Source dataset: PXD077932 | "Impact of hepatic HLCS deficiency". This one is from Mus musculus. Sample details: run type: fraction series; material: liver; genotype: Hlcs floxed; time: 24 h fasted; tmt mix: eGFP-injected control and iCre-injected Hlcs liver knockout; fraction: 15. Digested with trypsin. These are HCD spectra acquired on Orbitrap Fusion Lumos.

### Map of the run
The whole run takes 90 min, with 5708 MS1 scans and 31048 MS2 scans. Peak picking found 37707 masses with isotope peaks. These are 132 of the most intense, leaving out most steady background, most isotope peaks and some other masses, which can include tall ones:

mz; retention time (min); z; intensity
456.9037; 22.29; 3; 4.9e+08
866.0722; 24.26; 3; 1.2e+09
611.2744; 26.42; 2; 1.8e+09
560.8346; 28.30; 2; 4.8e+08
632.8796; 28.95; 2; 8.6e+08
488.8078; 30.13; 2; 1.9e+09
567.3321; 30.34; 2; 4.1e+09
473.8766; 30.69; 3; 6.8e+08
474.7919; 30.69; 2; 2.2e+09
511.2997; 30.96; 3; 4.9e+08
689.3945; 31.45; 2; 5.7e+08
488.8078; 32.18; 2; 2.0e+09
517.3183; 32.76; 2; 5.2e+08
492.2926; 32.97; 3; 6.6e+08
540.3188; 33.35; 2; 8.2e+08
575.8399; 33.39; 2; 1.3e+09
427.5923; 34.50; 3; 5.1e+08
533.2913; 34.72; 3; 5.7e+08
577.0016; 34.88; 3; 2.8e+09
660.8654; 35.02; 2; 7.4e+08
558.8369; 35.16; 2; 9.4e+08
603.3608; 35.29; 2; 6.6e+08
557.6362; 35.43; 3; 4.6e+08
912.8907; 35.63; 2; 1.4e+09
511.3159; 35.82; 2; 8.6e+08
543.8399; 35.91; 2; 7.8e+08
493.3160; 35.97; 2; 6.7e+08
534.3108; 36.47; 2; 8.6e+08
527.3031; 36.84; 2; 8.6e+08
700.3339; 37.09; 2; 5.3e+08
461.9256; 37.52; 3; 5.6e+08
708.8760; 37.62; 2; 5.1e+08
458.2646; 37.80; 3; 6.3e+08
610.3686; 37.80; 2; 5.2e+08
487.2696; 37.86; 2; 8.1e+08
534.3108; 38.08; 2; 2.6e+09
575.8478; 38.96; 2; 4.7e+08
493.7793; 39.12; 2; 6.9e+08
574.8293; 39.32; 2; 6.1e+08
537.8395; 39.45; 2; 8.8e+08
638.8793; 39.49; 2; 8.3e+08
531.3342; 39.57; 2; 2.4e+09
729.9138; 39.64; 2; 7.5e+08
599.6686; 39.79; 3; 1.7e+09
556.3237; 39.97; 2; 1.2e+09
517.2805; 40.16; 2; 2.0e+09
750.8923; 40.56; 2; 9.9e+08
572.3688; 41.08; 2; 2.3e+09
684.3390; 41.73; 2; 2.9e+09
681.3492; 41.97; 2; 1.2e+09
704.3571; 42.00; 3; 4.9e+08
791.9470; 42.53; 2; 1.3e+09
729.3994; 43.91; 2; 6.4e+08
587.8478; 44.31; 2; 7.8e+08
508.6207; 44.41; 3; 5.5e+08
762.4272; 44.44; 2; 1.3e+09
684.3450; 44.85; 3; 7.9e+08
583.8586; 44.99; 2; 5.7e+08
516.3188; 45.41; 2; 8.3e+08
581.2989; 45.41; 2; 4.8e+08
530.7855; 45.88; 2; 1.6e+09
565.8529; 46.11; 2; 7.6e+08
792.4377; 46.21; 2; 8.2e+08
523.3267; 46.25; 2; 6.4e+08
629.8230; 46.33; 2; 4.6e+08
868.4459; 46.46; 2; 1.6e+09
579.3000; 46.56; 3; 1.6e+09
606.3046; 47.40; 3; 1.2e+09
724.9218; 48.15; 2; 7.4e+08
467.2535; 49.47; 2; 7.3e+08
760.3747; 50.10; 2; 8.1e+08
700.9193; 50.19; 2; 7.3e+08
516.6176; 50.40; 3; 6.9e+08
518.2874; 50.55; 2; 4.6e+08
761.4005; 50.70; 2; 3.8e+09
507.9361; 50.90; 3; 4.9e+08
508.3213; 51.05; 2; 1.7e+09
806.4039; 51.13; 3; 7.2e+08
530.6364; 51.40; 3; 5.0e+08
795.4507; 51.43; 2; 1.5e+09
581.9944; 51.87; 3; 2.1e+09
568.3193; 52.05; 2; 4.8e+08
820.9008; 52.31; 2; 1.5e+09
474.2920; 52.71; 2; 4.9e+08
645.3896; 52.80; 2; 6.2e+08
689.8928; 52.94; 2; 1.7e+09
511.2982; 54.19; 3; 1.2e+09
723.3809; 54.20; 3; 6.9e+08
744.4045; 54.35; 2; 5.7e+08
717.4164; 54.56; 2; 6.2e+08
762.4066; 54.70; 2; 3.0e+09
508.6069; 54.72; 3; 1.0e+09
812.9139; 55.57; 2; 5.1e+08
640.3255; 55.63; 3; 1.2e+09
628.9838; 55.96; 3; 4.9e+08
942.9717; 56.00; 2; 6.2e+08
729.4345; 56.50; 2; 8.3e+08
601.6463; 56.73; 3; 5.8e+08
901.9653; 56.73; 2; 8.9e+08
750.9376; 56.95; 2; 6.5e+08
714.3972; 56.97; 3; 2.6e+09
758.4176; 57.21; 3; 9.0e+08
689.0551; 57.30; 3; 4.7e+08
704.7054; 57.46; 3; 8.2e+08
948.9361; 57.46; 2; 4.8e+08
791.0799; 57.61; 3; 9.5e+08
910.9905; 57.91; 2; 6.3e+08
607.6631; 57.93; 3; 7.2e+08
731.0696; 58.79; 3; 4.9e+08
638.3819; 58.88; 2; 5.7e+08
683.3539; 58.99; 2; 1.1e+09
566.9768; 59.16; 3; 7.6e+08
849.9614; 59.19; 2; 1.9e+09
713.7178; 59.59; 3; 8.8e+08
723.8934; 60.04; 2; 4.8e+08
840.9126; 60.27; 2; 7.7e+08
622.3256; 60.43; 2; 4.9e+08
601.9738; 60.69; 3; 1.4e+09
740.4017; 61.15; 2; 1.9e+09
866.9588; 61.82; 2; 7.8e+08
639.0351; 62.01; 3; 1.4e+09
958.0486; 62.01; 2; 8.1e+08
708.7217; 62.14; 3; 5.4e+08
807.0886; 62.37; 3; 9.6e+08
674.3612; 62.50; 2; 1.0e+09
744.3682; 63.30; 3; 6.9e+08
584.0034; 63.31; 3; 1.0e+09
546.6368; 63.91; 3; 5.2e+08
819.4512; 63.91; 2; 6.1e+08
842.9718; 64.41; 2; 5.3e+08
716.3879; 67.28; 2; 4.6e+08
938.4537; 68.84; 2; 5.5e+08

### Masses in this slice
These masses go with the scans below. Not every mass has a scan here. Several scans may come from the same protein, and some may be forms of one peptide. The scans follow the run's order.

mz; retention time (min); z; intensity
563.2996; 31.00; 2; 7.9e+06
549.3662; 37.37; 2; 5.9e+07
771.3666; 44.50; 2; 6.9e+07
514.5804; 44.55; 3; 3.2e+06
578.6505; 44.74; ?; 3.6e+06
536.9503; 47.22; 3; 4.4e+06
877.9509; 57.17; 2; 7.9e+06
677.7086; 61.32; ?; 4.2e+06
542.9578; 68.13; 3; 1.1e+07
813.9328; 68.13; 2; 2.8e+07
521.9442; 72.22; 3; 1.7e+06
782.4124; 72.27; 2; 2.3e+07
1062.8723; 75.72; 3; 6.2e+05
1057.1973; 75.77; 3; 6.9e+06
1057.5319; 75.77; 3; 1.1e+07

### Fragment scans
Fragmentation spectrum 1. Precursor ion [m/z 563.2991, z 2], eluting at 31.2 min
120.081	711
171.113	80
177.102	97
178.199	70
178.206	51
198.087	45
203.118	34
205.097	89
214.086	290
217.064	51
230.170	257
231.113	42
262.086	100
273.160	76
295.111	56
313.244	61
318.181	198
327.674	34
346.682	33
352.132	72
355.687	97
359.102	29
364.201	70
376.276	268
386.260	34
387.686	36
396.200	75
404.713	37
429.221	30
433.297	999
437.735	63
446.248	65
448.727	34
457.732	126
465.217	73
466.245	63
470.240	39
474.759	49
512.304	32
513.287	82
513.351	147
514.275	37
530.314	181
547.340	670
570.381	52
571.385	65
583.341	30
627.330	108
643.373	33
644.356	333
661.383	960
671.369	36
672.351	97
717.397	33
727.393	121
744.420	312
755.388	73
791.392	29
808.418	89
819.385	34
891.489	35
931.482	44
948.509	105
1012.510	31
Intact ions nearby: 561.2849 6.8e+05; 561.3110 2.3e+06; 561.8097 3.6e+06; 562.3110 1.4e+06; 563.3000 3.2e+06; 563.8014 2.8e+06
Proposed peptides:
* IGFM(+15.99)NNGK(+229.16) 0.99
Peak assignments: y2 (433.297); y4 (661.383); immonium F (120.081); y3 (547.340); y4-NH3 (644.356); y5-CH4SO (744.420); y1 (376.276); tag ion (230.170); b3 (318.181); y3-NH3 (530.314); y7-CH4SO (948.509); int. M(+15.99)N (262.086); int. GF-CO (177.102); int. GF (205.097); y5 (808.418); b2 (171.113); y5-NH3^2 (396.200); b4 (465.217); int. GFM(+15.99) (352.132); int. FM(+15.99) (295.111); y5^2 (404.713); y6-CH4SO (891.489); y4-H2O (643.373); y7 (1012.510); y5-NH3 (791.392)

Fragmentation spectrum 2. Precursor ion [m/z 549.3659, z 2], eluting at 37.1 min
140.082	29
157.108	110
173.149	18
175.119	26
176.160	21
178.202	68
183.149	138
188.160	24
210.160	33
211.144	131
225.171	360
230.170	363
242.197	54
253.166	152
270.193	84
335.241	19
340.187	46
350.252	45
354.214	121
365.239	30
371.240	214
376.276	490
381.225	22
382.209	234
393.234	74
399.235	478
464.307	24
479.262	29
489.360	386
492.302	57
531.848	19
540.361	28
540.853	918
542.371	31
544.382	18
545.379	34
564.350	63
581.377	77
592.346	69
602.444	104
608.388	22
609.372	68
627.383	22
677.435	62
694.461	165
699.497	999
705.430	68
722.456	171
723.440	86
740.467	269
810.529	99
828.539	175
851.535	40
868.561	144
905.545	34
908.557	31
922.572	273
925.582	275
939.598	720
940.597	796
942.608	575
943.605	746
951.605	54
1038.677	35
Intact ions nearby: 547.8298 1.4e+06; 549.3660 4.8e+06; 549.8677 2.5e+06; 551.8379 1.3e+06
Proposed peptides:
* RLEPIIK(+229.16) 0.99
Peak assignments: y4 (699.497); precursor-NH3^2 (540.853); y1 (376.276); b3 (399.235); y2 (489.360); tag ion (230.170); b3-NH3 (382.209); a3 (371.240); y5 (828.539); b6 (722.456); a6 (694.461); b2-NH3 (253.166); int. PI-CO (183.149); int. PI (211.144); y3 (602.444); y5-H2O (810.529); b2 (270.193); a5 (581.377); b5-NH3 (592.346); b6-NH3 (705.430); b5 (609.372); a2 (242.197); int. LEP (340.187); y4^2 (350.252); b4-NH3 (479.262); precursor-H2O^2 (540.361); b3-H2O (381.225)

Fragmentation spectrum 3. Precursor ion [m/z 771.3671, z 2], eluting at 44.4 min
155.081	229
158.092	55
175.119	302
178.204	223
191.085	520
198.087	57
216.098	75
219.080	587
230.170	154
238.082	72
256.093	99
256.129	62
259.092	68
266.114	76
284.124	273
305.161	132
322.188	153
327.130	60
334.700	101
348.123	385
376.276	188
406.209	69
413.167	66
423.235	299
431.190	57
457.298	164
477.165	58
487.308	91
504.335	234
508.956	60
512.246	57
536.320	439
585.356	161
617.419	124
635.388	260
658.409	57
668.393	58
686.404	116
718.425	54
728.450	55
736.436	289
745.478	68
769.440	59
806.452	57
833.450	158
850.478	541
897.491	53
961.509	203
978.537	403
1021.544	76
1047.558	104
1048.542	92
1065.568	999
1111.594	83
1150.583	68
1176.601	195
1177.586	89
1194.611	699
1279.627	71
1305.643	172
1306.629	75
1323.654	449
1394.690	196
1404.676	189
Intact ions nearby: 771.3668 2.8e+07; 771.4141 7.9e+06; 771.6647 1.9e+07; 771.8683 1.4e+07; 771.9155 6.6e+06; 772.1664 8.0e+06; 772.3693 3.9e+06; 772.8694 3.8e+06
Proposed peptides:
* M(+15.99)AEESQNTVLTFR 0.99
Peak assignments: y9 (1065.568); y10 (1194.611); b2 (219.080); y7 (850.478); a2 (191.085); y11 (1323.654); y4 (536.320); y8 (978.537); b3 (348.123); y1 (175.119); y3 (423.235); y6 (736.436); b3-CH4SO (284.124); y5 (635.388); b2-CH4SO (155.081); y8-NH3 (961.509); y12 (1394.690); y10-H2O (1176.601); y11-H2O (1305.643); y7-NH3 (833.450); y2 (322.188); y2-NH3 (305.161); y9-H2O (1047.558); y9-NH3 (1048.542); y10-NH3 (1177.586); int. SQ (216.098); y11-NH3 (1306.629); y3-NH3 (406.209); int. EE (259.092); b4-CH4SO (413.167); b4 (477.165); int. SQNT (431.190); int. SQ-H2O (198.087); y1-NH3 (158.092); y6-H2O (718.425)

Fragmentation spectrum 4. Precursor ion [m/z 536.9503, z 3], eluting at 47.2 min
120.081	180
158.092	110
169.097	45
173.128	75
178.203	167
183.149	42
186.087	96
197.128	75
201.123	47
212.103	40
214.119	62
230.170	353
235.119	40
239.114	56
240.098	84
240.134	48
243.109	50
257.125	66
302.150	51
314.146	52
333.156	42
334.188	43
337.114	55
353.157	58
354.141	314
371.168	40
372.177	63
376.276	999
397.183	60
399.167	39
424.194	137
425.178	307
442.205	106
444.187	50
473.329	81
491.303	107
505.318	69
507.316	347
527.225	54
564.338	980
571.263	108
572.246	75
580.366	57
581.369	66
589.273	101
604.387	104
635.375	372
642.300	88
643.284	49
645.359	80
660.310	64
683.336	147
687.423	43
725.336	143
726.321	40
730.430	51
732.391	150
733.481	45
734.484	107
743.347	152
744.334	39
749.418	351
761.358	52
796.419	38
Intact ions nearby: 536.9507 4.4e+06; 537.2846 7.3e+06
Proposed peptides:
* QQNAFATVNAGMK(+229.16) 0.99
Peak assignments: y1 (376.276); y3 (564.338); y4 (635.375); tag ion (230.170); y5 (749.418); y2 (507.316); b3-NH3 (354.141); b4-NH3 (425.178); immonium F (120.081); b7-H2O (743.347); y5-NH3 (732.391); b4-H2O (424.194); int. NA-CO (158.092); b5-H2O (571.263); b4 (442.205); b5 (589.273); int. NA (186.087); b6-H2O (642.300); b2-NH3 (240.098); int. TV-CO (173.128); b5-NH3 (572.246); b2 (257.125); b6 (660.310); int. VN (214.119); b3-H2O (353.157); b2-H2O (239.114); int. QNA (314.146); b7 (761.358); int. QN (243.109); b6-NH3 (643.284); int. TV (201.123); int. NAF (333.156); b3 (371.168); b7-NH3 (744.334)

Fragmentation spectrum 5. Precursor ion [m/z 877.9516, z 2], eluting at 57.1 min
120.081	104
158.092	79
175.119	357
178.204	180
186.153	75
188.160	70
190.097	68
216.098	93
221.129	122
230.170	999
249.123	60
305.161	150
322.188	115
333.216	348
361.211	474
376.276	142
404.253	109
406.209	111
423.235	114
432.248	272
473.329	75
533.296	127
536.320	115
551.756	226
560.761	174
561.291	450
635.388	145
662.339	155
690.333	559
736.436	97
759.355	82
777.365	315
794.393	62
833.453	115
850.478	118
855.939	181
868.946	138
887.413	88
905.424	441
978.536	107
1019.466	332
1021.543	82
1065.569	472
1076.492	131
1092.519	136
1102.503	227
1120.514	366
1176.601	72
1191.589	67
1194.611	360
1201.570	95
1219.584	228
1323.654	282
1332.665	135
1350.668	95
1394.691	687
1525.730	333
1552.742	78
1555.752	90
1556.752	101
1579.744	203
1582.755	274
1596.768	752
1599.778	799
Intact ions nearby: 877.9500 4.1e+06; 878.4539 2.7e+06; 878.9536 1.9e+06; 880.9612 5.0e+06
Compared with scan 3, this peptide measures about 213.17 Da heavier. Shared peaks include scan 3's y5, y6, y7, y8, y9, y10, y11 and y12. Moved by the same mass: that scan's b2 to 432.248, b3 to 561.291, b4 to 690.333.
Proposed peptides:
* (+229.16)-MAEESQNTVLTFR 0.99
Peak assignments: tag ion (230.170); y12 (1394.691); b4 (690.333); b1 (361.211); y9 (1065.569); b3 (561.291); b6 (905.424); b8 (1120.514); y10 (1194.611); y1 (175.119); a1 (333.216); b7 (1019.466); b5 (777.365); y11 (1323.654); b2 (432.248); b9 (1219.584); b8-H2O (1102.503); a4 (662.339); y2-NH3 (305.161); y5 (635.388); precursor-H2O^2 (868.946); a8 (1092.519); b10 (1332.665); int. TF-CO (221.129); y7 (850.478); y7-NH3 (833.453); y2 (322.188); y4 (536.320); y3 (423.235); y3-NH3 (406.209); a2 (404.253); y8 (978.536); immonium F (120.081); y6 (736.436); b9-H2O (1201.570); int. SQ (216.098); b6-H2O (887.413); b5-H2O (759.355); y1-NH3 (158.092); y10-H2O (1176.601); a9 (1191.589); int. TF (249.123)

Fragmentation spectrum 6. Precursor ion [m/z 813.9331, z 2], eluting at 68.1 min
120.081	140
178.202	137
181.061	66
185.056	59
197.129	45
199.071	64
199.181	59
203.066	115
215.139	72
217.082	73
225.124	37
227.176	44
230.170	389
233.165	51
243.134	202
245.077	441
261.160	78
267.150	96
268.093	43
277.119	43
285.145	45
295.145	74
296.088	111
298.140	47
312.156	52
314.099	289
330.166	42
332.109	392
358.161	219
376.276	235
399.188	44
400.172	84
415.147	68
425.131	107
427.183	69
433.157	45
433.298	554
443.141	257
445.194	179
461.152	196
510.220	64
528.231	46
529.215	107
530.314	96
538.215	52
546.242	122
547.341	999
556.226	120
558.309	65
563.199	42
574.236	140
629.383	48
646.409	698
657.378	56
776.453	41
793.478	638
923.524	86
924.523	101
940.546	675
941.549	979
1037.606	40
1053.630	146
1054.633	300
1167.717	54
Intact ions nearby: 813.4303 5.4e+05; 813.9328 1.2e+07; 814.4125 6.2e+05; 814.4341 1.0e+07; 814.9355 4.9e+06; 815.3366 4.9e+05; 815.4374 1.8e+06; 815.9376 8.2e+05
Proposed peptides:
* ESDELIFFVNGK(+229.16) 0.99
Peak assignments: y3 (547.341); y4 (646.409); y6 (940.546); y5 (793.478); y2 (433.298); int. DE (245.077); b3 (332.109); tag ion (230.170); b3-H2O (314.099); b4-H2O (443.141); y1 (376.276); int. DEL (358.161); int. EL (243.134); b4 (461.152); int. SDEL (445.194); y7 (1053.630); immonium F (120.081); b5 (574.236); a5 (546.242); b5-H2O (556.226); int. SD (203.066); int. FF-CO (267.150); y3-NH3 (530.314); y6-NH3 (923.524); int. IF (261.160); int. FF (295.145); b2 (217.082); int. EL-CO (215.139); b2-H2O (199.071); int. LI-CO (199.181); int. SD-H2O (185.056); int. IF-CO (233.165); y4-NH3 (629.383); a4 (433.157); int. LI (227.176); y5-NH3 (776.453); int. EL-H2O (225.124)

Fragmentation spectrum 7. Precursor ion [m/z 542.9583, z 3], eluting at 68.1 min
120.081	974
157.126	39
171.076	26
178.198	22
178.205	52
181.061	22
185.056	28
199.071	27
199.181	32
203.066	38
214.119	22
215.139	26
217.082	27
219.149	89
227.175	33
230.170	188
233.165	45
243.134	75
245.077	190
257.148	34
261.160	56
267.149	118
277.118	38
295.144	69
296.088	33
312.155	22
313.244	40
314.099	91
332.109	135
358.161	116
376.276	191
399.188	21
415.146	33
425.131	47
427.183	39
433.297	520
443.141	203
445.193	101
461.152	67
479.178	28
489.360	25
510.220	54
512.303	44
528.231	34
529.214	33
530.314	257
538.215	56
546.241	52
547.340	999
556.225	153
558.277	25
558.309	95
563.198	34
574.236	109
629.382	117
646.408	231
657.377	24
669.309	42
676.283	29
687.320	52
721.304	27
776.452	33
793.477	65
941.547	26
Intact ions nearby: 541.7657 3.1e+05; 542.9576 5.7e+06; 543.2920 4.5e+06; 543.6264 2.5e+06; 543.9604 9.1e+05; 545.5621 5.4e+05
Same neutral mass as scan 6, at another charge and at about the same time. The peaks in common include scan 6's b3, b4, b5, y1, y2, y3, y4 and y5.
Proposed peptides:
* ESDELIFFVNGK(+229.16) 0.99
Peak assignments: y3 (547.340); immonium F (120.081); y2 (433.297); y3-NH3 (530.314); y4 (646.408); b4-H2O (443.141); y1 (376.276); int. DE (245.077); tag ion (230.170); b5-H2O (556.225); b3 (332.109); int. FF-CO (267.149); y4-NH3 (629.382); int. DEL (358.161); b5 (574.236); int. SDEL (445.193); b3-H2O (314.099); int. EL (243.134); int. FF (295.144); b4 (461.152); y5 (793.477); int. IF (261.160); b6 (687.320); a5 (546.241); int. IF-CO (233.165); b6-H2O (669.309); int. SD (203.066); y5-NH3 (776.452); int. LI (227.175); int. LI-CO (199.181); int. SD-H2O (185.056); b2 (217.082); b2-H2O (199.071); int. EL-CO (215.139); int. VN (214.119)

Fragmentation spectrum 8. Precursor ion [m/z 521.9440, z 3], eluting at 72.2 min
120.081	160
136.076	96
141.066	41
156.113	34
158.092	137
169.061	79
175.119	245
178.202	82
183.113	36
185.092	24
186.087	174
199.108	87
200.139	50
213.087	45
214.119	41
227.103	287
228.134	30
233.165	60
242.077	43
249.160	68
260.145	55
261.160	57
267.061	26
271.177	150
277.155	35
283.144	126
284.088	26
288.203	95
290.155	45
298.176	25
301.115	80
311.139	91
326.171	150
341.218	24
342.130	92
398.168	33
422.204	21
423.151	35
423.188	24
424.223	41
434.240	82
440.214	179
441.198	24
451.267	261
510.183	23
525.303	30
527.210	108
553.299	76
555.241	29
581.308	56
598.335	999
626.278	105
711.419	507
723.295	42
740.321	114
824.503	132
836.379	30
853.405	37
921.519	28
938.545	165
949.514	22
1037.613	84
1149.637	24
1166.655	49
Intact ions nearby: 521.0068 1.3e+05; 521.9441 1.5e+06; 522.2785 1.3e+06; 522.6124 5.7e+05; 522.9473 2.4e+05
Proposed peptides:
* NADPEVNLLFYLR 0.99
Peak assignments: y4 (598.335); y5 (711.419); int. PE (227.103); y3 (451.267); y1 (175.119); int. PEVN (440.214); b2 (186.087); y7 (938.545); immonium F (120.081); int. PEV (326.171); y2-NH3 (271.177); a2 (158.092); y6 (824.503); int. FY-CO (283.144); b7 (740.321); b5 (527.210); b6 (626.278); immonium Y (136.076); y2 (288.203); int. DPE (342.130); int. FY (311.139); int. PE-CO (199.108); y8 (1037.613); y3-NH3 (434.240); b3 (301.115); b2-NH3 (169.061); int. PEVNL (553.299); int. YL-CO (249.160); int. LF-CO (233.165); int. LF (261.160); y4-NH3 (581.308); int. NL-CO (200.139); y9 (1166.655); int. DP (213.087); b7-NH3 (723.295); int. LFY (424.223); int. VN (214.119); b8 (853.405); int. YL (277.155); b4 (398.168); int. NL (228.134); b8-NH3 (836.379); y7-NH3 (921.519); b3-NH3 (284.088); int. DPEV (441.198); y9-NH3 (1149.637); int. DP-CO (185.092); int. NLL (341.218); b5-NH3 (510.183)

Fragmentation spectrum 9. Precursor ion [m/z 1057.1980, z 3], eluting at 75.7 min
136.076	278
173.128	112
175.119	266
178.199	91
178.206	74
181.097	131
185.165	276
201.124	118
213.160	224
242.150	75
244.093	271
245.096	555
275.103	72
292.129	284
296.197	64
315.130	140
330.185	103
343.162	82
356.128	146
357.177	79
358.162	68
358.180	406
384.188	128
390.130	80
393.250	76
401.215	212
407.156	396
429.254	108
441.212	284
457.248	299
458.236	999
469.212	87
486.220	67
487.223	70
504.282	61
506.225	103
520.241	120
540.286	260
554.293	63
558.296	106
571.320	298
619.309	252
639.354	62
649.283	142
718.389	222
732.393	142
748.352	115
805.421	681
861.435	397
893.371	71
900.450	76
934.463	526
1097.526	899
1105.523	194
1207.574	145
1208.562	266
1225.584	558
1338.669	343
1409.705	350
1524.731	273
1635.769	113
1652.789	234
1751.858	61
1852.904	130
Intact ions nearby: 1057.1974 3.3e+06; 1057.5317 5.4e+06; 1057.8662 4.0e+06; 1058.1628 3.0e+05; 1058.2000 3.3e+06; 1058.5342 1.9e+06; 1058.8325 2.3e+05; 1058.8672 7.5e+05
Proposed peptides:
* IVYQDIEPM(+15.99)IVTVQDALQYESFIGPER 0.95
Peak assignments: y4 (458.236); y9 (1097.526); y7 (805.421); y10 (1225.584); int. PM(+15.99) (245.096); y8 (934.463); int. PM(+15.99)I (358.180); b7 (861.435); int. YQD (407.156); y12 (1409.705); y11 (1338.669); int. PM(+15.99)IV (457.248); y5 (571.320); int. YQ (292.129); y4-NH3 (441.212); immonium Y (136.076); a2 (185.165); y13 (1524.731); int. QD (244.093); y1 (175.119); y10-NH3 (1208.562); b5 (619.309); y14 (1652.789); b2 (213.160); y6 (718.389); y3 (401.215); b9 (1105.523); y10-H2O (1207.574); b6 (732.393); int. QDA (315.130); y16 (1852.904); y3-NH3 (384.188); int. YQDI (520.241); int. VT (201.124); y14-NH3 (1635.769); int. VT-CO (173.128); int. PM(+15.99)IVT (558.296); int. VYQD (506.225); int. VQD (343.162); int. QDI (357.177); int. LQ (242.150); int. IEPM(+15.99) (487.223); int. DIE (358.162); int. QDIE (486.220); y5-NH3 (554.293); y15 (1751.858); b4 (504.282)

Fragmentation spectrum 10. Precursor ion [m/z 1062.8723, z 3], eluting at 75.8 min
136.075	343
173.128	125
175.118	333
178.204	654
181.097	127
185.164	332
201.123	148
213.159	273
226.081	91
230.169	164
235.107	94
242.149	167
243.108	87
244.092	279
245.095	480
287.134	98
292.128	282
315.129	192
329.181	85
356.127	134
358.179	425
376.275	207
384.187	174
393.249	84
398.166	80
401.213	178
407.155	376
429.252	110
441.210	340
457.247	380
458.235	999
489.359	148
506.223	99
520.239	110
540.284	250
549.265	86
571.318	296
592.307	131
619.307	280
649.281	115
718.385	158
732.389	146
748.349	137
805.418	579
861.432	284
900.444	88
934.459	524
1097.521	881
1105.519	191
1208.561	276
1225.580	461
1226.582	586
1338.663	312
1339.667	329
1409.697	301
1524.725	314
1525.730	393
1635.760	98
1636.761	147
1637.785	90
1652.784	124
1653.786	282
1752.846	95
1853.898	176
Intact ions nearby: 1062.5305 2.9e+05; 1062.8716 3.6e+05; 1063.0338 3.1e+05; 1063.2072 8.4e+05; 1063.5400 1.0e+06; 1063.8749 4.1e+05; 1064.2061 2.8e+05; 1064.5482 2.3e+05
Relative to scan 9, the neutral mass is about 17.02 Da heavier. The peaks in common include that scan's y7, y8, y9, y10, y11, y12, y13 and y14.
Proposed peptides:
* (+229.16)-YQDIEPM(+15.99)IVTVQDALQYESFIGPER 0.98
Peak assignments: y4 (458.235); y9 (1097.521); y10 isotope (1226.582); y7 (805.418); y8 (934.459); int. PM(+15.99) (245.095); y10 (1225.580); int. PM(+15.99)I (358.179); y13 isotope (1525.730); int. PM(+15.99)IV (457.247); immonium Y (136.075); y4-NH3 (441.210); y1 (175.118); int. IV-CO (185.164); y11 isotope (1339.667); y13 (1524.725); y11 (1338.663); y12 (1409.697); y5 (571.318); int. QY (292.128); int. QD (244.092); y10-NH3 (1208.561); int. IV (213.159); int. QDA (315.129); y3 (401.213); y3-NH3 (384.187); int. LQ (242.149); tag ion (230.169); y6 (718.385); int. VT (201.123); y14-NH3 isotope (1636.761); int. VT-CO (173.128); y14 (1652.784); y14-NH3 (1635.760); y2-NH3 (287.134); int. SF (235.107); y9^2 (549.265); int. TVQ (329.181)

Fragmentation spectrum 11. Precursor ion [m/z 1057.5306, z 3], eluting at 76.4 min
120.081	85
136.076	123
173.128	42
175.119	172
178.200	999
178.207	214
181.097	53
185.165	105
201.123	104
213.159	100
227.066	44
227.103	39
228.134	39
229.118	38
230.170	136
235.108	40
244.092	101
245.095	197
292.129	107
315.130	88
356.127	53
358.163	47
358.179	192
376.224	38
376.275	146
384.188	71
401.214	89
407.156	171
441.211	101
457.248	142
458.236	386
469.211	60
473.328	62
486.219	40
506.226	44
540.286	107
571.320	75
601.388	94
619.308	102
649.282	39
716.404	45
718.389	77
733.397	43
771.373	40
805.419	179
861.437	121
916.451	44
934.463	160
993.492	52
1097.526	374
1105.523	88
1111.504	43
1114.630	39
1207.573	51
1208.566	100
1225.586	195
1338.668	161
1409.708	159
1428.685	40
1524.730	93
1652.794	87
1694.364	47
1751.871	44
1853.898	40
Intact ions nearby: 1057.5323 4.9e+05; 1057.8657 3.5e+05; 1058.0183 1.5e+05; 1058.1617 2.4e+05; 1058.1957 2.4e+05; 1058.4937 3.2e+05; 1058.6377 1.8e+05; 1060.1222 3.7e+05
Compared with scan 10, this peptide measures about 16.03 Da lighter. Recurring here: scan 10's y7, y8, y9, y10, y11, y12, y13 and y14.
Proposed peptides:
* (+229.16)-YQDIEPMIVTVQDALQYESFIGPER 0.99
Peak assignments: y4 (458.236); y9 (1097.526); y10 (1225.586); y7 (805.419); y1 (175.119); y11 (1338.668); y8 (934.463); y12 (1409.708); tag ion (230.170); immonium Y (136.076); y4-NH3 (441.211); y10-NH3 (1208.566); y13 (1524.730); y3 (401.214); int. QDA (315.130); y14 (1652.794); immonium F (120.081); y6 (718.389); y5 (571.320); y3-NH3 (384.188); y10-H2O (1207.573); int. DIE (358.163); y8-H2O (916.451); y15 (1751.871); int. QDIE (486.219)

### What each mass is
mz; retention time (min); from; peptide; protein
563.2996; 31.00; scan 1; IGFM(+15.99)NNGK(+229.16); Aox3
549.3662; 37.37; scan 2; RLEPIIK(+229.16); Aox3
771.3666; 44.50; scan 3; M(+15.99)AEESQNTVLTFR; Aox3
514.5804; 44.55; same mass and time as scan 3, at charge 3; M(+15.99)AEESQNTVLTFR; Aox3
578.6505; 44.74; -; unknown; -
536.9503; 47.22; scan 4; QQNAFATVNAGMK(+229.16); Aox3
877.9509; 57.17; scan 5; (+229.16)-MAEESQNTVLTFR; Aox3
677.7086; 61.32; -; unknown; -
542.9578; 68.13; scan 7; ESDELIFFVNGK(+229.16); Aox3 (or a close relative)
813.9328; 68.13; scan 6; ESDELIFFVNGK(+229.16); Aox3 (or a close relative)
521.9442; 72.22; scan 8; NADPEVNLLFYLR; Aox3
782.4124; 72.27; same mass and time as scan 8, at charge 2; NADPEVNLLFYLR; Aox3
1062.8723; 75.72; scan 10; (+229.16)-YQDIEPM(+15.99)IVTVQDALQYESFIGPER; Aox3
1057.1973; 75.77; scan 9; IVYQDIEPM(+15.99)IVTVQDALQYESFIGPER; Aox3
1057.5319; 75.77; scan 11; (+229.16)-YQDIEPMIVTVQDALQYESFIGPER; Aox3

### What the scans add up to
- Scans 1, 2, 3, 4, 5, 6, 7, 8, 9, 10 and 11: 8 peptides of Aldehyde oxidase 3 (Aox3, G3X982). These scans cover residues 6-17, 23-35, 225-237, 434-446, 691-717, 853-860 and 1105-1111 of its 1335 residues. 1 of the peptides could also come from a close relative.